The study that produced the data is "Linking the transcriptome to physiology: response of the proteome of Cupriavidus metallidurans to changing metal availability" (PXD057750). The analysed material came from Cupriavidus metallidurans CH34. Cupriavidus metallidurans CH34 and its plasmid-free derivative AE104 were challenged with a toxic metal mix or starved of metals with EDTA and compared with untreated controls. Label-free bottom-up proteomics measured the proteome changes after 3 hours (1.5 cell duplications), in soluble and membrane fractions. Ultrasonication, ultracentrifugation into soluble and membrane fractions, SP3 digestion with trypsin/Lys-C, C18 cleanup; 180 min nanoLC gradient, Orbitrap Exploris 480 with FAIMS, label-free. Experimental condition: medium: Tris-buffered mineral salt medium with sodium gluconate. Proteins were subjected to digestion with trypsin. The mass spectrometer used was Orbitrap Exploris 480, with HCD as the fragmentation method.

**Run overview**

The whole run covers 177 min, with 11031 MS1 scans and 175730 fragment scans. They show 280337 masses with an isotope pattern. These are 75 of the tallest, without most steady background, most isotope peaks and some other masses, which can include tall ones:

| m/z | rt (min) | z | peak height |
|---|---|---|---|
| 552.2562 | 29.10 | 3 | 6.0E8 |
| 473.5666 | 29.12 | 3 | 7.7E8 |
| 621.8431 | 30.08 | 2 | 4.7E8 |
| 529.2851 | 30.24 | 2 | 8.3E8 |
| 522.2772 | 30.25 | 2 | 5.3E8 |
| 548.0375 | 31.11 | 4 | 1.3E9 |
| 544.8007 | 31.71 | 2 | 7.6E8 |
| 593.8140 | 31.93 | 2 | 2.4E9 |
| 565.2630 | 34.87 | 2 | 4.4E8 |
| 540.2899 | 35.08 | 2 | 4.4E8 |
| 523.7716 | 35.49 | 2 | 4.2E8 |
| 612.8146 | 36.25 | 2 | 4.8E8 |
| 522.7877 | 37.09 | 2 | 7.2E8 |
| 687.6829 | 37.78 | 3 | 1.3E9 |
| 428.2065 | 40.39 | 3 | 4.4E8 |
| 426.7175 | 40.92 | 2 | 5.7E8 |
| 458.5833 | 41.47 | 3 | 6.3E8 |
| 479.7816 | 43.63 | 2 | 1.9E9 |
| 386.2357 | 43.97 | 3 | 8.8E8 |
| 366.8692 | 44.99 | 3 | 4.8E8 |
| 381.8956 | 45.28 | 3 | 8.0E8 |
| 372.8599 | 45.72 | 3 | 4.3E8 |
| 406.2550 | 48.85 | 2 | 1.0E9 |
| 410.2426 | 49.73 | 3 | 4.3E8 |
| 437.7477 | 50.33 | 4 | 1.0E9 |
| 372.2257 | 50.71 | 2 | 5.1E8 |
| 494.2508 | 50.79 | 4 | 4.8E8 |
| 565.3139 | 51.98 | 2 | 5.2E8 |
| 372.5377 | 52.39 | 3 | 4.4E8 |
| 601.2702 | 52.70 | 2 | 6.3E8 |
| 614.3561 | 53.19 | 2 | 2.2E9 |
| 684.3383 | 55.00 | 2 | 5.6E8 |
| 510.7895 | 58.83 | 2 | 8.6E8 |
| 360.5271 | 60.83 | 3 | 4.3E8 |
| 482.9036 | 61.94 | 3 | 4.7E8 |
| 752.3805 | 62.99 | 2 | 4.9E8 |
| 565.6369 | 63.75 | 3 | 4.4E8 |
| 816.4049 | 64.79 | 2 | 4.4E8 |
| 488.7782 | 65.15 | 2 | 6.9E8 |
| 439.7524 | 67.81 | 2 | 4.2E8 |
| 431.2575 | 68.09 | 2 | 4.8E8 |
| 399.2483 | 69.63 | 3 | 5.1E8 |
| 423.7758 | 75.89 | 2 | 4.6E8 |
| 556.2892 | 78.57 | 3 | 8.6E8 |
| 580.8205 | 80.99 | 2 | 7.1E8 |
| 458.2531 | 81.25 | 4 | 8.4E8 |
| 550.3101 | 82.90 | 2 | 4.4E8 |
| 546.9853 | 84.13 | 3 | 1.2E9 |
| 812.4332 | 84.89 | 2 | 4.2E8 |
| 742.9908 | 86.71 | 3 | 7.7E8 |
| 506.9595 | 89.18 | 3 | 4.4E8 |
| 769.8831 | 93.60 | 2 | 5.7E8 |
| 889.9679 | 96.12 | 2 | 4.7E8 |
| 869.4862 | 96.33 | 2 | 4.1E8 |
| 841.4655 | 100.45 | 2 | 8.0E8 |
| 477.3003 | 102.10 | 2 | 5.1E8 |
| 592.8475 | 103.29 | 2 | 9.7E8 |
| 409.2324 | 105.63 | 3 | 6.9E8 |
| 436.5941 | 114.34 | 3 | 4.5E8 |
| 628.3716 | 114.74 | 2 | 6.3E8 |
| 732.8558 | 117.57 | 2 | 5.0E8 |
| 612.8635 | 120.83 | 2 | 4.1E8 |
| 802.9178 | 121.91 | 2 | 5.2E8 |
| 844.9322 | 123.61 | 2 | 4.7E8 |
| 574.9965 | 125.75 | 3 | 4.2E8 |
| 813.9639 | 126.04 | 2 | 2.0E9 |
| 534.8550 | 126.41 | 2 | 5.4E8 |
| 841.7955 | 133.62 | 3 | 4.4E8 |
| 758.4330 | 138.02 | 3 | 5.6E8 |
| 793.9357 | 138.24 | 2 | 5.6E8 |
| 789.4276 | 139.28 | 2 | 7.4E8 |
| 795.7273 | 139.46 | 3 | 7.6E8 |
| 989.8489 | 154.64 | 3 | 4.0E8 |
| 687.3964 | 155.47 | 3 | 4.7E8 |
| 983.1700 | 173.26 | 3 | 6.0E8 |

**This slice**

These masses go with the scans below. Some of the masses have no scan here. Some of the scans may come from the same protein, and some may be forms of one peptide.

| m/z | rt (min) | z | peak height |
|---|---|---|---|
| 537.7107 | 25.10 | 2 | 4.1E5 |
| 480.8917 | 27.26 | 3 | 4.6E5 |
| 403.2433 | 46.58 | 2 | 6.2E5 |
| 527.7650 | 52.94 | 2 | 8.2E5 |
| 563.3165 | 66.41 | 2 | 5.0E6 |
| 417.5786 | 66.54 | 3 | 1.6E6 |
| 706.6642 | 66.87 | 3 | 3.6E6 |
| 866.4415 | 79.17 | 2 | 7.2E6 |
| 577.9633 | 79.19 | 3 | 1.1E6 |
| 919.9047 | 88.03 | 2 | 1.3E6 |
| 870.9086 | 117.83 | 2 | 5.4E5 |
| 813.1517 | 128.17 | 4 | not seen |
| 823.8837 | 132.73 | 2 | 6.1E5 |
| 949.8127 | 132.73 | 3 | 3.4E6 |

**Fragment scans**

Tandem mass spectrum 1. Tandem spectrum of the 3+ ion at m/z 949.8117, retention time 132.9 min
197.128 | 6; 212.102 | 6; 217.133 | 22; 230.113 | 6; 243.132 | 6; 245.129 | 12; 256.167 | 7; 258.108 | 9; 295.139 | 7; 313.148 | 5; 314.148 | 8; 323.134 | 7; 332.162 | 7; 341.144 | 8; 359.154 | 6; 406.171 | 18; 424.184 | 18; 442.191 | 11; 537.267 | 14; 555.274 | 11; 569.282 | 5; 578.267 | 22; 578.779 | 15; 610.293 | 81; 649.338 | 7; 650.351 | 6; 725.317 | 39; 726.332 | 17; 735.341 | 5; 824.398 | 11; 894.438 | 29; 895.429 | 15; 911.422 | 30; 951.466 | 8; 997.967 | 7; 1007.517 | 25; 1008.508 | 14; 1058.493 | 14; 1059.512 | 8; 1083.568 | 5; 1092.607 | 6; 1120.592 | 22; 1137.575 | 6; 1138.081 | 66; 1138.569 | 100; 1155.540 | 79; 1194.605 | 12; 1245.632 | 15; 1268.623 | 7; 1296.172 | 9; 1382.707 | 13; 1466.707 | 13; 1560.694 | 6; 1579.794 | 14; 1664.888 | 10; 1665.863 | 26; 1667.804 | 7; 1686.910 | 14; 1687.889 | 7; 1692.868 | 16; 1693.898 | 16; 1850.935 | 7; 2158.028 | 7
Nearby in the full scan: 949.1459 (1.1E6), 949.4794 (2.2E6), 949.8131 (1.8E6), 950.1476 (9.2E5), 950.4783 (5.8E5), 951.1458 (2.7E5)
What it could be:
1) EGATTLPALPRDEDLIPFSVN(+0.98)GGSSFR - fairly confident, 90%
Identified fragments: y6 = 610.29, y11 = 1155.54, y21(2+) = 1138.08, y7 = 725.32, y9 = 911.42, PF-CO internal = 217.13, y11(2+) = 578.27, b16 = 1692.87, y10 = 1058.49, b15 = 1579.79, b14 = 1466.71, y22(2+) = 1194.61, PF internal = 245.13, y8 = 824.40, b5-H2O = 442.19, b6-H2O = 555.27, a16 = 1664.89, b3 = 258.11, PFS-H2O internal = 314.15, b4-H2O = 341.14, PFS internal = 332.16, y12 = 1268.62, b4 = 359.15, a3 = 230.11

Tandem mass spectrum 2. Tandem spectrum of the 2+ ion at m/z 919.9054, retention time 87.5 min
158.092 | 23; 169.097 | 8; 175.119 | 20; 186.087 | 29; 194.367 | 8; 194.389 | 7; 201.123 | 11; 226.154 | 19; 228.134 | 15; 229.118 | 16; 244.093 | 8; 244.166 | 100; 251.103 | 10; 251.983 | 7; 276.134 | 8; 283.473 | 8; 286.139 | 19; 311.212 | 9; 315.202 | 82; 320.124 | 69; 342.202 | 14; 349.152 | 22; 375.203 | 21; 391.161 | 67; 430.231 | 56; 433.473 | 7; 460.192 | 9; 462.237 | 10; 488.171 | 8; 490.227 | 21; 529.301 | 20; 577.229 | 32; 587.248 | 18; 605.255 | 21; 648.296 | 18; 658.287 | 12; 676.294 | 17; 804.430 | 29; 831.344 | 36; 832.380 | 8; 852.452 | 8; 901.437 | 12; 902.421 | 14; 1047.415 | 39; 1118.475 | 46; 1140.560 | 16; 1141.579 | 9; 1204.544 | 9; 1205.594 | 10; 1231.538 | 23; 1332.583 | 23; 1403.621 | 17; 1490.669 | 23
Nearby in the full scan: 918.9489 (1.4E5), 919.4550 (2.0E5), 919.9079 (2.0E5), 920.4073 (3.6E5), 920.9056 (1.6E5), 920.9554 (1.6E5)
What it could be:
1) NAYSATLATDYFC(+57.02)EGR - confident, 99%
Identified fragments: y9 = 1118.48, y8 = 1047.42, y6 = 831.34, b2 = 186.09, y13 = 1490.67, y10 = 1231.54, y11 = 1332.58, a2 = 158.09, b3 = 349.15, y1 = 175.12, y12 = 1403.62, y11-NH3(2+) = 658.29

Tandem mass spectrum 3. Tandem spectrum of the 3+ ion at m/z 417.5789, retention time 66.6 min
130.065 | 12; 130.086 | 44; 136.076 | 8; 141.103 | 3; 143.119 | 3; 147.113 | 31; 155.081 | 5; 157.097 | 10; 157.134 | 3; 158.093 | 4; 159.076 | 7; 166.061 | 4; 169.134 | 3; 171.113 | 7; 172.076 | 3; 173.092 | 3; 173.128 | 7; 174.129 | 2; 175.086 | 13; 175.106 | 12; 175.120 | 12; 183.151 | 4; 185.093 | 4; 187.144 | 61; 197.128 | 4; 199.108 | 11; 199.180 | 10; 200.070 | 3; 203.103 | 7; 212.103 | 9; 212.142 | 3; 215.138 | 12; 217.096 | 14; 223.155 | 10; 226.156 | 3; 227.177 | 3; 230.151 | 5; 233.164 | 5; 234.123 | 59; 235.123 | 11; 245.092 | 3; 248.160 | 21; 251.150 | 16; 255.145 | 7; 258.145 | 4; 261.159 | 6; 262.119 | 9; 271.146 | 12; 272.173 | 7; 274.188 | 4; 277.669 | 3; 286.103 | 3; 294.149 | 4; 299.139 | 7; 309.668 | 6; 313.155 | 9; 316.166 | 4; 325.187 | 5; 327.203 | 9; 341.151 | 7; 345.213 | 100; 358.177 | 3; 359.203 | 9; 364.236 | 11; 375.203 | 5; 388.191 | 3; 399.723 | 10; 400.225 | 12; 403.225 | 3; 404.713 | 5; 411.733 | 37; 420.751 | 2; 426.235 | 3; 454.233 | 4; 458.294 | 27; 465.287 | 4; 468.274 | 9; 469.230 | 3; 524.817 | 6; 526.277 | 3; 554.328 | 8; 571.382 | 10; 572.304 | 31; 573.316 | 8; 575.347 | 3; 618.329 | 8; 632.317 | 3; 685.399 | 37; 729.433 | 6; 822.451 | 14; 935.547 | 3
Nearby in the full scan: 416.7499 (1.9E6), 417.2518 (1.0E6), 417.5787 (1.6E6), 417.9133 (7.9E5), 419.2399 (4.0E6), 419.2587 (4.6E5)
What it could be:
1) TTLLHLNVSPR - confident, 99%
Identified fragments: y6 = 685.40, y7(2+) = 411.73, y5 = 572.30, y7 = 822.45, y1 = 175.12, a2 = 175.11, LLH internal = 364.24, y3 = 359.20, y8(2+) = 468.27, LNV internal = 327.20, y2-NH3 = 255.15, y2 = 272.17, b2 = 203.10, y9(2+) = 524.82, b2-H2O = 185.09, y1-NH3 = 158.09, y8 = 935.55, y10(2+) = 575.35, y7-NH3(2+) = 403.23
Further peaks fit a co-eluting peptide: NFLIPTK (2+), giving y1 = 147.11, y2 = 248.16, b2 = 262.12, y3 = 345.21, b3 = 375.20, y4 = 458.29, y5 = 571.38

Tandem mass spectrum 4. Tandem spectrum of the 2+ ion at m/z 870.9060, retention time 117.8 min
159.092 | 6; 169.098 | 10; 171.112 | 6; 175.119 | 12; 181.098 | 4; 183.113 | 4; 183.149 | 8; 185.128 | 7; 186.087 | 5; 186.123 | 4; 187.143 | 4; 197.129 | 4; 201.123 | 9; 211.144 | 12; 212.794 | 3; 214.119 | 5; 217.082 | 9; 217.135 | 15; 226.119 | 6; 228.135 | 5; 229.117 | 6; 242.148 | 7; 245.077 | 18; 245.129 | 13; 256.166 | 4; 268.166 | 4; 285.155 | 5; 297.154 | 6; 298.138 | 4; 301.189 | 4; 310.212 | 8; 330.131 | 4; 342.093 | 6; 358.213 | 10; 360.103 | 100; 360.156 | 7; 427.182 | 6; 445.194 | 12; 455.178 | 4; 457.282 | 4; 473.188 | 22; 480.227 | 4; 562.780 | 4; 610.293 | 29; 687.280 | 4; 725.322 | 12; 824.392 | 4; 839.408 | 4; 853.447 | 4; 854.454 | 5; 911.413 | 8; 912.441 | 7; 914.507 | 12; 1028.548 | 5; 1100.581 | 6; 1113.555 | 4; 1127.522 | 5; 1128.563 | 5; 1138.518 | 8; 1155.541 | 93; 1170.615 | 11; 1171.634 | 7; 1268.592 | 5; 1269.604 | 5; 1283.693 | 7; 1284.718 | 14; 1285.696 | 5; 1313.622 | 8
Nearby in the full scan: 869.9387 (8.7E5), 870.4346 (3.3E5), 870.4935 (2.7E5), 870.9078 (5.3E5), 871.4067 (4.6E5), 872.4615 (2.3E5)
Compared with scan 1, the neutral mass is about 1106.62 Da lighter. The peaks in common include that scan's y6, y7, y8, y9 and y11. Moved by the same mass: that scan's b15 to 473.19 (b4 here).
What it could be:
1) DEDLIPFSVN(+0.98)GGSSFR - confident, 99%
Identified fragments: b3 = 360.10, y11 = 1155.54, y6 = 610.29, b4 = 473.19, b2 = 245.08, PF-CO internal = 217.14, PF internal = 245.13, y7 = 725.32, a4 = 445.19, IP internal = 211.14, y1 = 175.12, IPF internal = 358.21, DL-CO internal = 201.12, a2 = 217.08, y9 = 911.41, IP-CO internal = 183.15, y11-NH3 = 1138.52, b3-H2O = 342.09, DL internal = 229.12, y8 = 824.39, b4-H2O = 455.18

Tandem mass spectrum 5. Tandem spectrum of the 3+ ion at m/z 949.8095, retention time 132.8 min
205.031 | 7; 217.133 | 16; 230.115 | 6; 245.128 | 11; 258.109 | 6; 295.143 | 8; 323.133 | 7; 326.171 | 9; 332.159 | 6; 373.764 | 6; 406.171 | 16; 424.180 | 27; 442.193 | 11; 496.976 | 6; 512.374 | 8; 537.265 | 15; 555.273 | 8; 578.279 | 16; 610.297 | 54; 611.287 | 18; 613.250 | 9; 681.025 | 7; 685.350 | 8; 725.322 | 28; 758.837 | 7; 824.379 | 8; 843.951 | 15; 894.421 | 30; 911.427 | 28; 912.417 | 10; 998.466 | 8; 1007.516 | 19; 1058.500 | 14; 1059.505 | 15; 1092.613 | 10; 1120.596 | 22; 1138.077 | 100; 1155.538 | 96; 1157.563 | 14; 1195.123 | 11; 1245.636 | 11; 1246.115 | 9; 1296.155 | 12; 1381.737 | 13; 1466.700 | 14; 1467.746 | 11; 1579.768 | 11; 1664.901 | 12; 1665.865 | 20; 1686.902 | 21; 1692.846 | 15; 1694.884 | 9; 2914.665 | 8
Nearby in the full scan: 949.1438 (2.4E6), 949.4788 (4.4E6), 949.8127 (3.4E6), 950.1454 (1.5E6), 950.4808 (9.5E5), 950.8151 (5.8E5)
Same precursor as scan 1 and at about the same time. Recurring here: that scan's y6, y7, y8, y9, y10, y11, y11(2+) and y21(2+).
What it could be:
1) EGATTLPALPRDEDLIPFSVN(+0.98)GGSSFR - fairly confident, 90%
Identified fragments: y21(2+) = 1138.08, y11 = 1155.54, y6 = 610.30, y9 = 911.43, y7 = 725.32, y11(2+) = 578.28, PF-CO internal = 217.13, y10+i = 1059.51, b14 = 1466.70, y10 = 1058.50, y13 = 1381.74, b5-H2O = 442.19, b15 = 1579.77, PF internal = 245.13, y8 = 824.38, b6-H2O = 555.27, a3 = 230.12, b3 = 258.11, PFS internal = 332.16

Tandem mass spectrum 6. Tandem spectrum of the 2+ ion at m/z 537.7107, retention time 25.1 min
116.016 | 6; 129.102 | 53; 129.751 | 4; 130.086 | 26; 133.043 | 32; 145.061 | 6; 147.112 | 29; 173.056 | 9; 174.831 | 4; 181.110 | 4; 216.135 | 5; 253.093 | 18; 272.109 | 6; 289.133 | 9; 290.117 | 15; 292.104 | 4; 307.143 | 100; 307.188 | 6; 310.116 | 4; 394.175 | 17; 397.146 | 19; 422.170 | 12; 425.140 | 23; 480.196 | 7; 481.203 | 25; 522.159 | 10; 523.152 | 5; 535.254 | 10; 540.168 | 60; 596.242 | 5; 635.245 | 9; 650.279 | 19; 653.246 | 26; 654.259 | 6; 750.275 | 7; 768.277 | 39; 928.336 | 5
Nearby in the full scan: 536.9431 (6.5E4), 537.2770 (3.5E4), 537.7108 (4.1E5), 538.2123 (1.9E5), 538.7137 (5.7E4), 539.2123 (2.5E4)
What it could be:
1) DGDHDIDC(+57.02)K - confident, 99%
Identified fragments: y2 = 307.14, b5 = 540.17, y1-H2O = 129.10, b7 = 768.28, immonium C(cam) = 133.04, y1 = 147.11, b6 = 653.25, y1-NH3 = 130.09, DHDI internal = 481.20, b4 = 425.14, y5 = 650.28, a4 = 397.15, DH internal = 253.09, y6(2+) = 394.18, y2-NH3 = 290.12, y3 = 422.17, b5-H2O = 522.16, y4 = 535.25, b6-H2O = 635.25, y2-H2O = 289.13, b2 = 173.06, b7-H2O = 750.28, y8(2+) = 480.20, a2 = 145.06, GDH internal = 310.12

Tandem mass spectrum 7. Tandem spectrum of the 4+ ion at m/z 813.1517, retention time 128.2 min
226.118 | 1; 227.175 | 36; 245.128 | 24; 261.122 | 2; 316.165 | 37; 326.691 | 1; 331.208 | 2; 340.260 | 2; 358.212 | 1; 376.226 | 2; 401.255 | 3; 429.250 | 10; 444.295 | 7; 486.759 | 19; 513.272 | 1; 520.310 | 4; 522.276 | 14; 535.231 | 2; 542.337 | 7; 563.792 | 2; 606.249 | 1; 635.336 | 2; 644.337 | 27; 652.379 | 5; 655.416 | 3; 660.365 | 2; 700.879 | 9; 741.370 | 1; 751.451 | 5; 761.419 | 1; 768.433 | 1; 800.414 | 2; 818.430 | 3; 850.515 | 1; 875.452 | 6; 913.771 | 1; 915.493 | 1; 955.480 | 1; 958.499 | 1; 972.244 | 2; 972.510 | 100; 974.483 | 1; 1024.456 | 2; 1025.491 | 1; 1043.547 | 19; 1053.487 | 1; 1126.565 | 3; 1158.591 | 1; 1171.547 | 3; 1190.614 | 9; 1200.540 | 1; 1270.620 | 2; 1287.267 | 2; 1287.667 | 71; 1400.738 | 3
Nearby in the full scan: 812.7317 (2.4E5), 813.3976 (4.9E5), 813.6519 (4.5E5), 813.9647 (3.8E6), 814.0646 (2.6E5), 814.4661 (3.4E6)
What it could be:
1) DRPVLAVVAC(+57.02)GGAFHDGPGSQQDFFTPYLK - tentative, 60%
Identified fragments: b7 = 751.45, b6 = 652.38, y4 = 520.31, b7(2+) = 376.23, b4-NH3(2+) = 226.12, y6 = 768.43, b6(2+) = 326.69, b8 = 850.52, y7 = 915.49, y22(2+) = 1200.54, y9 = 1158.59

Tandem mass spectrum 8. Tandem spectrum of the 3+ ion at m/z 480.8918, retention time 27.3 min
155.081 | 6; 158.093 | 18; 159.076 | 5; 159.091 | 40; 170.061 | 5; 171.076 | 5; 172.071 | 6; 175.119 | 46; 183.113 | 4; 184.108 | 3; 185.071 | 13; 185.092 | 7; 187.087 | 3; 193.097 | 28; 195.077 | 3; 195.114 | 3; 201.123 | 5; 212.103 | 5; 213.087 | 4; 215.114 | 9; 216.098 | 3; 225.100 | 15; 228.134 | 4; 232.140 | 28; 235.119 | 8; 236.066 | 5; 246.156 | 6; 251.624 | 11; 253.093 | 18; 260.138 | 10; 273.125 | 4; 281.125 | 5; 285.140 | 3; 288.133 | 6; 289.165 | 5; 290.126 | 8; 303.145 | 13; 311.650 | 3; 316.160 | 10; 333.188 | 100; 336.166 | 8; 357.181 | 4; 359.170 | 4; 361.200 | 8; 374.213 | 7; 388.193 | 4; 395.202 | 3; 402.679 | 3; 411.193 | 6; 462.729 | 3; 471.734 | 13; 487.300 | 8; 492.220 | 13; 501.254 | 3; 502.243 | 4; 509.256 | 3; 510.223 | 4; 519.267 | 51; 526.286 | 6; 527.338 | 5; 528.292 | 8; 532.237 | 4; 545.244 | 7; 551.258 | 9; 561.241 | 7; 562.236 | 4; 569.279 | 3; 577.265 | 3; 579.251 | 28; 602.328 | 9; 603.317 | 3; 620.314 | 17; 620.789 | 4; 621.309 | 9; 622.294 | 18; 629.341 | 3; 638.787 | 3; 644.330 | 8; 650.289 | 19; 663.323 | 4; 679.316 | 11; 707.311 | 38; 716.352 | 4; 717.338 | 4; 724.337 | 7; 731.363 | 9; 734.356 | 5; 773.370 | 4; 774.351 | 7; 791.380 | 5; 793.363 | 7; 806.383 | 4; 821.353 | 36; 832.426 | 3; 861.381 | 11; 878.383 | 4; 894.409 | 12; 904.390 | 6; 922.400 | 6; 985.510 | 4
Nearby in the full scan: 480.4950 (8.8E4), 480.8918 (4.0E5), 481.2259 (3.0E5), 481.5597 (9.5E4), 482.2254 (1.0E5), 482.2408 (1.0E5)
What it could be: unassigned

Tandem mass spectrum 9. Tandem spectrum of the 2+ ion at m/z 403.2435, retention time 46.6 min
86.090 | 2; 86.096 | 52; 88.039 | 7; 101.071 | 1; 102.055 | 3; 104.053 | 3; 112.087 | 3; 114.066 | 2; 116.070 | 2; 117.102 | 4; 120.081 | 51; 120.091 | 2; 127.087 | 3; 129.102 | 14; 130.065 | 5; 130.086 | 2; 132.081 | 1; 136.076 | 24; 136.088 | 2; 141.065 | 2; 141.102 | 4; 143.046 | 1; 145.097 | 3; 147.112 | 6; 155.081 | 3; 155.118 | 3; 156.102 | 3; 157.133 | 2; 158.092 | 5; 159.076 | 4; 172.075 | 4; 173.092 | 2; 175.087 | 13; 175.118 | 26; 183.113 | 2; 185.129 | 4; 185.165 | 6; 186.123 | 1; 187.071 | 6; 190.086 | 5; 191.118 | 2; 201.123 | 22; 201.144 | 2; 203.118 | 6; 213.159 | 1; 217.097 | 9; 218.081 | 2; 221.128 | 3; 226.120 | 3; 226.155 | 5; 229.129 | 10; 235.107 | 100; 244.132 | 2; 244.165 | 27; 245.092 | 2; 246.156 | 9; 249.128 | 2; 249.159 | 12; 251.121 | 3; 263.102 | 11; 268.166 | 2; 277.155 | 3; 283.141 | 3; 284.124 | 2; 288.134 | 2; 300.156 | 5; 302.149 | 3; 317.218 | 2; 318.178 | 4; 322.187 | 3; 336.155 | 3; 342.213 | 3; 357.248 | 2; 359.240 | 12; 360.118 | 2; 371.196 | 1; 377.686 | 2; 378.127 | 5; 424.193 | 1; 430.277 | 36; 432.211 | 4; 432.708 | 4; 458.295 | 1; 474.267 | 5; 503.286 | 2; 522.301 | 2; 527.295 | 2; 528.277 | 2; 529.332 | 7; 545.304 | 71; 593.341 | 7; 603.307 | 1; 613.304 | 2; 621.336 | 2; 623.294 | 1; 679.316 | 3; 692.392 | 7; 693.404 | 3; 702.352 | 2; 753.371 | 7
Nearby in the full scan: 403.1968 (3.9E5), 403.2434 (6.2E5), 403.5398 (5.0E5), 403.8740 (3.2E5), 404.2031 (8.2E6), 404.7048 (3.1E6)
What it could be:
1) LYATLPK - fairly confident, 95%
Identified fragments: immonium L/I = 86.10, y2 = 244.17, immonium Y = 136.08, y1-H2O = 129.10, a2 = 249.16, y5 = 529.33, y6 = 692.39, y1 = 147.11, y2-H2O = 226.16, b2 = 277.16, y1-NH3 = 130.09, y3 = 357.25, y4 = 458.30

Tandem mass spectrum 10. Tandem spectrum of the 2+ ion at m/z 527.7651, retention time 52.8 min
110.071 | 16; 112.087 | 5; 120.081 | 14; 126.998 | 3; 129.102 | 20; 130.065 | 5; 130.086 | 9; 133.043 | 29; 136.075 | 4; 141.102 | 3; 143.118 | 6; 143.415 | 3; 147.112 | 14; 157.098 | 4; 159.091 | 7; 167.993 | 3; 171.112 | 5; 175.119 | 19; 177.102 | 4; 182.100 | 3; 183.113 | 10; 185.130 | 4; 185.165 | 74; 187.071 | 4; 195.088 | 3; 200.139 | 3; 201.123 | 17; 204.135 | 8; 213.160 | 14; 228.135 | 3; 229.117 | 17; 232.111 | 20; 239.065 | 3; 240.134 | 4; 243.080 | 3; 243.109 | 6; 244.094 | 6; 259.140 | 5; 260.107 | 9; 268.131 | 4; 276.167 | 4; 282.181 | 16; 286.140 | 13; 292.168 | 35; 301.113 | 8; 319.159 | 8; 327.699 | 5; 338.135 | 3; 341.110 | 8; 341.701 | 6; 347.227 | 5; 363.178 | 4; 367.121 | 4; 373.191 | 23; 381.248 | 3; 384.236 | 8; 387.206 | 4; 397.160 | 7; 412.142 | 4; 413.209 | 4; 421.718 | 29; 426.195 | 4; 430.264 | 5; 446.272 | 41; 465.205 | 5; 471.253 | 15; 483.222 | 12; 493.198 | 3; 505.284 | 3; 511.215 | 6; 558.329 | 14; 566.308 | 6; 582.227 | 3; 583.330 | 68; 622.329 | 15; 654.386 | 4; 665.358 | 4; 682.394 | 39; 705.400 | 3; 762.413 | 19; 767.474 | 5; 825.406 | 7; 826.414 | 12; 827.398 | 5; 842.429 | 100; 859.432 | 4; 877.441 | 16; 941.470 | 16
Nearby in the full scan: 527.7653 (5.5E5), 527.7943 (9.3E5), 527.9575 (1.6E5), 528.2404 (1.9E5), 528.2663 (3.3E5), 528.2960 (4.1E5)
What it could be:
1) IDGFGAM(+15.99)SLK - fairly confident, 90%
Identified fragments: y1-H2O = 129.10, y8-CH4SO = 762.41, b2 = 229.12, a2 = 201.12, y9-CH4SO = 877.44, y6 = 622.33, immonium F = 120.08, y1 = 147.11, b3 = 286.14, y8 = 826.41, y1-NH3 = 130.09, y3 = 347.23, y4-CH4SO = 430.26, b3-H2O = 268.13

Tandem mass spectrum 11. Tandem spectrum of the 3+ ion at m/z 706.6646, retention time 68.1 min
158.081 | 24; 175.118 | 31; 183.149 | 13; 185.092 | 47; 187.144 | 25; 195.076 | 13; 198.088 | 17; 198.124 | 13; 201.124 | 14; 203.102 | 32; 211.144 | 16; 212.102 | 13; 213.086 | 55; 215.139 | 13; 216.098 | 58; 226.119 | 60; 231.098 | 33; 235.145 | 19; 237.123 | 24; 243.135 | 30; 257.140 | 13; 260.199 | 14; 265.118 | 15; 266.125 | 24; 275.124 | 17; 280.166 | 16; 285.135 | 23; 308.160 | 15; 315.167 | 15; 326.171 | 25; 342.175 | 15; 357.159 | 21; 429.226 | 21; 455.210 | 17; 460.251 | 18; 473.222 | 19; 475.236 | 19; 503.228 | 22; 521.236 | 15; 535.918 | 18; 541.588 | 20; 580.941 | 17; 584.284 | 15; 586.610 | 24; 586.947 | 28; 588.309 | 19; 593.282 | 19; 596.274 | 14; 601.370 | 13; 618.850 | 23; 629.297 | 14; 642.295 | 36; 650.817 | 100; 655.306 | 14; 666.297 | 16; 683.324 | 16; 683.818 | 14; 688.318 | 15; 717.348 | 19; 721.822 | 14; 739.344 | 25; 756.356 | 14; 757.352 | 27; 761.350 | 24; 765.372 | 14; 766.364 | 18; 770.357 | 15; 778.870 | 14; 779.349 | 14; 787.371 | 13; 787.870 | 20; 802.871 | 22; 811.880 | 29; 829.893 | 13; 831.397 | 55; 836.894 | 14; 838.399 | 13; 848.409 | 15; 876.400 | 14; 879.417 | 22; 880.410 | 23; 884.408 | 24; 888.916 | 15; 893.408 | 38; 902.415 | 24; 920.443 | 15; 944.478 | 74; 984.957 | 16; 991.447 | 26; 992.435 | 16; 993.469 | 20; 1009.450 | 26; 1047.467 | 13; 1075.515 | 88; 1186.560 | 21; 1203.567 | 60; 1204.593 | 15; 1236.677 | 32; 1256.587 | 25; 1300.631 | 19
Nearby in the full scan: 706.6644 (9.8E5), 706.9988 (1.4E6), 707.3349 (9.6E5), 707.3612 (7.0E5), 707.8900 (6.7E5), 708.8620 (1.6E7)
What it could be: unassigned
Several fragments fit a peptide of similar m/z: IPQMLNEQGLDR (2+), giving y1 = 175.12, b2 = 211.14, y4 = 460.25, y5 = 588.31, y6 = 717.35, y7 = 831.40, y8 = 944.48, y9 = 1075.52, y11 = 1300.63

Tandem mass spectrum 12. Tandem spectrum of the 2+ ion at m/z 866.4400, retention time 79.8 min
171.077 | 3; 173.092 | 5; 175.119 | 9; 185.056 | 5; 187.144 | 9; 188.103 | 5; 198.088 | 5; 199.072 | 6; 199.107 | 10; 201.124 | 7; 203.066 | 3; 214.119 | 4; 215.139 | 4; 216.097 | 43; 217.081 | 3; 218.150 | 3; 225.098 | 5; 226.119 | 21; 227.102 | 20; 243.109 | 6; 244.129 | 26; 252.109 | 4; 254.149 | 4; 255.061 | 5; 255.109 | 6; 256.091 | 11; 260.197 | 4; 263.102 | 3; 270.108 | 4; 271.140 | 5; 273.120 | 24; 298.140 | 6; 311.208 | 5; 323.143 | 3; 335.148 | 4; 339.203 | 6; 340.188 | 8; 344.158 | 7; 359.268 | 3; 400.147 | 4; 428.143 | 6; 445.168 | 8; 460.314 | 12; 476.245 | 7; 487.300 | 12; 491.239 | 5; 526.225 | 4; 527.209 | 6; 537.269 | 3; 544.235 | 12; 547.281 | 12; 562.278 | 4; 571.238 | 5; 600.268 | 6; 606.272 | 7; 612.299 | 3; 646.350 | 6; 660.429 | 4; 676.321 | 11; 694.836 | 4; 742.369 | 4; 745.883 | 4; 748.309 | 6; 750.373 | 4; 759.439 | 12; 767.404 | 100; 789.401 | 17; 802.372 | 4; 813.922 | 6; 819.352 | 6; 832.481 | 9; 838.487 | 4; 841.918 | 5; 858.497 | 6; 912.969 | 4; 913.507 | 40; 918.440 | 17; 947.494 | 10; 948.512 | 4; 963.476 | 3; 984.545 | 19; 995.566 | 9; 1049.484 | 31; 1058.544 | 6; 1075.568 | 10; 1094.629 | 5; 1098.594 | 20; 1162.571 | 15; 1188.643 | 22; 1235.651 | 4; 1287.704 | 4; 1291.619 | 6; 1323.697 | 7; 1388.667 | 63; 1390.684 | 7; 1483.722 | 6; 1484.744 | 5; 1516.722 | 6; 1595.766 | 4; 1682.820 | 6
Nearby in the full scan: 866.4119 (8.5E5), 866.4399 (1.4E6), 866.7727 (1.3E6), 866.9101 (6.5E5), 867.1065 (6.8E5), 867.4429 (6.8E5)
What it could be:
1) DSAGNVLQDGDTVTVIK - fairly confident, 90%
Identified fragments: y11 = 1188.64, y4 = 460.31, b6 = 544.24, b3-H2O = 256.09, y10 = 1075.57, y9 = 947.49, y8 = 832.48, b5 = 445.17, y10-NH3 = 1058.54, b6-NH3 = 527.21, b5-NH3 = 428.14, b2-H2O = 185.06, y12 = 1287.70, y2 = 260.20, y6 = 660.43, b6-H2O = 526.23, b2 = 203.07, y3 = 359.27

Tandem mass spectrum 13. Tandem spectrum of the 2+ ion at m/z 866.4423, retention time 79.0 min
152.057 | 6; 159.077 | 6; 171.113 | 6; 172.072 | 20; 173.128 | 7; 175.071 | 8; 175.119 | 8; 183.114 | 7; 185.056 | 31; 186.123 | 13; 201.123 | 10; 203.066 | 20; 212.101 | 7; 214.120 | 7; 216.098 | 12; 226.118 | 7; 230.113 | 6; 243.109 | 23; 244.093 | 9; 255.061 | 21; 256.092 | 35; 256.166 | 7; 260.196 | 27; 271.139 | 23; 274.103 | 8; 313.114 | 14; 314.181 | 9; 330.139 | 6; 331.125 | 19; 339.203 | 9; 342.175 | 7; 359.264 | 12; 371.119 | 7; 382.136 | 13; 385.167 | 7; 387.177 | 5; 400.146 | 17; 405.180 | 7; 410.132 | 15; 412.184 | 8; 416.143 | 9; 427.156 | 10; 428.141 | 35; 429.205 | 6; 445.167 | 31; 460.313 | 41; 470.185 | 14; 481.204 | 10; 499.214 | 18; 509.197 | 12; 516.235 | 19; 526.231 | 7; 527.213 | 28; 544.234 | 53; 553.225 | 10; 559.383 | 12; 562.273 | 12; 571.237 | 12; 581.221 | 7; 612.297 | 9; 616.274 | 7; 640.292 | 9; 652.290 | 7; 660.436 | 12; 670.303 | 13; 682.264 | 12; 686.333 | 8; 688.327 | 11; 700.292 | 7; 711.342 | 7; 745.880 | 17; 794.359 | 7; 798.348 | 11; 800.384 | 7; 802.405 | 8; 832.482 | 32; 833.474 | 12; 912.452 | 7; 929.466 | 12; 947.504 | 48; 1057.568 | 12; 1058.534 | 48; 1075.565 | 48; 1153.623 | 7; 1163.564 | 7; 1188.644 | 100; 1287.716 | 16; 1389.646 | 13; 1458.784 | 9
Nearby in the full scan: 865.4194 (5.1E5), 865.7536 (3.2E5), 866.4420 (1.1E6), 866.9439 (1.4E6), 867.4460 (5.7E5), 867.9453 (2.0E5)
The same precursor as scan 12. Recurring here: scan 12's y3, y4, y6, y8, y9, y10, y11 and y12.
What it could be:
1) DSAGNVLQDGDTVTVIK - confident, 99%
Identified fragments: y11 = 1188.64, b6 = 544.23, y10-NH3 = 1058.53, y9 = 947.50, y10 = 1075.57, y4 = 460.31, b5-NH3 = 428.14, b3-H2O = 256.09, y8 = 832.48, b2-H2O = 185.06, b5 = 445.17, b6-NH3 = 527.21, y2 = 260.20, AGN internal = 243.11, GNV internal = 271.14, GN internal = 172.07, b2 = 203.07, b4 = 331.13, y12 = 1287.72, b4-H2O = 313.11, NV-CO internal = 186.12, SAG internal = 216.10, y3 = 359.26, y5 = 559.38, y10-H2O = 1057.57, y6 = 660.44, TV internal = 201.12, b5-H2O = 427.16, y14 = 1458.78, b7-NH3 = 640.29, QD internal = 244.09, QDGD internal = 416.14, a2 = 175.07, b3 = 274.10, NV internal = 214.12, TV-CO internal = 173.13, AGNV internal = 342.18, b6-H2O = 526.23, TV-H2O internal = 183.11, SA internal = 159.08, SAGN internal = 330.14

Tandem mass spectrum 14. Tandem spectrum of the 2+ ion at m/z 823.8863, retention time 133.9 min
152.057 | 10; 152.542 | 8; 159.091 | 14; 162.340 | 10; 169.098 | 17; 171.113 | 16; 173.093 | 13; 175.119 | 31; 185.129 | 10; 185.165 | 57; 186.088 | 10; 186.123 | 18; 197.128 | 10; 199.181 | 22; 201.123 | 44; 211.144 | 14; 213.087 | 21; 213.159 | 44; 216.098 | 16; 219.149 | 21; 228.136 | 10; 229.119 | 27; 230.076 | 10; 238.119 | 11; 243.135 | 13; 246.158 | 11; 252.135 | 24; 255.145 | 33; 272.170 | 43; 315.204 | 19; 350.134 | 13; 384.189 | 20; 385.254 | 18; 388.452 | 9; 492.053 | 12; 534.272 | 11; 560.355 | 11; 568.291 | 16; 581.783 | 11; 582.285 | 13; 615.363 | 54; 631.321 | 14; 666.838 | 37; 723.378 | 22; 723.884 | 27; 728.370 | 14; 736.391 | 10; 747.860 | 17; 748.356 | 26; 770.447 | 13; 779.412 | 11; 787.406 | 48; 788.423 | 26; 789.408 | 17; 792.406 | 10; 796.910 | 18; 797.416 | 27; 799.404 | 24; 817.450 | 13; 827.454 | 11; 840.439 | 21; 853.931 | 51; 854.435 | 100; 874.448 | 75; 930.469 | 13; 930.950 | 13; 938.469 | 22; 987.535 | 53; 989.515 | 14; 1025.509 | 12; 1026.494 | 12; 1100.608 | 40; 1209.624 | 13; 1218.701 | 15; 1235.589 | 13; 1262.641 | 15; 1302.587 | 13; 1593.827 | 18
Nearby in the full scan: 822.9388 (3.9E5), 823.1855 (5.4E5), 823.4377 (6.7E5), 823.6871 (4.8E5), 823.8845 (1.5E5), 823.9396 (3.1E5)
What it could be: unknown
Several fragments fit a peptide of similar m/z: VITGYGHAPEHVALFNPATNVLISGDMVLPR (4+), giving y1 = 175.12, b2 = 213.16, y2 = 272.17, y3 = 385.25, y5 = 615.36, b7 = 728.37, b8 = 799.40, y8 = 874.45, y9 = 987.54, b10 = 1025.51, y10 = 1100.61

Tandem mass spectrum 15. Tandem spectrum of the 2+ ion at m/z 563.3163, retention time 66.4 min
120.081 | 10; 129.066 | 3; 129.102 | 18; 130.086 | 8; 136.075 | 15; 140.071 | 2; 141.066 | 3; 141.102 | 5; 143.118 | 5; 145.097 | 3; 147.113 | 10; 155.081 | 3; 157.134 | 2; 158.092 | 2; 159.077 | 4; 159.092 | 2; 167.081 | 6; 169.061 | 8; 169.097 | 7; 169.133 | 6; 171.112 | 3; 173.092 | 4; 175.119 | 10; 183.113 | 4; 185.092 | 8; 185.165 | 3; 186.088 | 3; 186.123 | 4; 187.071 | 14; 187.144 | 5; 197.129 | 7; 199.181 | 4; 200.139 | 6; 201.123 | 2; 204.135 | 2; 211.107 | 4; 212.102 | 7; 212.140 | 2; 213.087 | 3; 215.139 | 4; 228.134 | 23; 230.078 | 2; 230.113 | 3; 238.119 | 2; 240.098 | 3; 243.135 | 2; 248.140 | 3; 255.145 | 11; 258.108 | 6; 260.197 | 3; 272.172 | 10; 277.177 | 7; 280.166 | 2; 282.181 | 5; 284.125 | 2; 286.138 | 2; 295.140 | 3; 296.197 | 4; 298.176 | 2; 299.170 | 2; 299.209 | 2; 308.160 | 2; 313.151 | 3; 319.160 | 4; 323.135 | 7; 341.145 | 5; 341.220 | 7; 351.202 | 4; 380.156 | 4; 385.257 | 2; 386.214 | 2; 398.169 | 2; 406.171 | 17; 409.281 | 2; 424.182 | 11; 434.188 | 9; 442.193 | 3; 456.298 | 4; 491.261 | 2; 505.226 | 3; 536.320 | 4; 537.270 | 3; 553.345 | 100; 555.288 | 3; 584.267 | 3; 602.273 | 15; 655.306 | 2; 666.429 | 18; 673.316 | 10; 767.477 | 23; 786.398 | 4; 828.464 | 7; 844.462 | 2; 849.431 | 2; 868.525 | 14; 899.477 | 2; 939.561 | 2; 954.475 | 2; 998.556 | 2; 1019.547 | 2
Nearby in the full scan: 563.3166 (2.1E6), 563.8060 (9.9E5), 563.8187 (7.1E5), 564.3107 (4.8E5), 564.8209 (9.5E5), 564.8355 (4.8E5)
What it could be:
1) EGATTLPALPR - confident, 99%
Identified fragments: y5 = 553.35, y7 = 767.48, y6 = 666.43, y8 = 868.53, b2 = 187.07, y2-NH3 = 255.15, y2 = 272.17, y1 = 175.12, b2-H2O = 169.06, y5(2+) = 277.18, PA internal = 169.10, TL-H2O internal = 197.13, b3 = 258.11, b4-H2O = 341.15, PA-CO internal = 141.10, TL-CO internal = 187.14, LPA internal = 282.18, a2 = 159.08, AT internal = 173.09, y5-NH3 = 536.32, TL internal = 215.14, AT-CO internal = 145.10, b3-H2O = 240.10, AT-H2O internal = 155.08, GA internal = 129.07, b5-H2O = 442.19, a3 = 230.11, y9 = 939.56, y1-NH3 = 158.09, y3 = 385.26

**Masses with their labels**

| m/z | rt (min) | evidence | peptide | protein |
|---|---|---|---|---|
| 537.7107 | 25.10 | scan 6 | DGDHDIDC(+57.02)K | phnA |
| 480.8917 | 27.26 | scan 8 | no label | - |
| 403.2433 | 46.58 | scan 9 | LYATLPK | CNP1-like uncharacterized domain-containing protein (Q1LIQ2) |
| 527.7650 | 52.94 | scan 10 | IDGFGAM(+15.99)SLK | phnA |
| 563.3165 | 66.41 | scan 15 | EGATTLPALPR | CNP1-like uncharacterized domain-containing protein (Q1LIQ2) |
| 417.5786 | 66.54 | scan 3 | TTLLHLNVSPR | azoR |
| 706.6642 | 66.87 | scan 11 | no label | - |
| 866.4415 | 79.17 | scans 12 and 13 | DSAGNVLQDGDTVTVIK | phnA |
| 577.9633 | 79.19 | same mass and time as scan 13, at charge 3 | DSAGNVLQDGDTVTVIK | phnA |
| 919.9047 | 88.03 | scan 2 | NAYSATLATDYFC(+57.02)EGR | CNP1-like uncharacterized domain-containing protein (Q1LIQ2) |
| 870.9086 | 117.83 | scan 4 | DEDLIPFSVN(+0.98)GGSSFR | CNP1-like uncharacterized domain-containing protein (Q1LIQ2) |
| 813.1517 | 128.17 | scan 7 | DRPVLAVVAC(+57.02)GGAFHDGPGSQQDFFTPYLK (uncertain) | azoR, if the peptide is right |
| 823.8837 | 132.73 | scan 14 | no label | - |
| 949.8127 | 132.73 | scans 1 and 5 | EGATTLPALPRDEDLIPFSVN(+0.98)GGSSFR | CNP1-like uncharacterized domain-containing protein (Q1LIQ2) |

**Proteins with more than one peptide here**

- Scans 1, 2, 4, 5, 9 and 15: 5 peptides of CNP1-like uncharacterized domain-containing protein (Rmet_3102, Q1LIQ2). These scans cover residues 64-90, 135-141 and 166-181 of its 201 residues.
- Scans 6, 10, 12 and 13: 3 peptides of Alkylphosphonate utilization operon protein PhnA (phnA, Q1LDR6). These scans cover residues 65-81 and 105-123 of its 130 residues.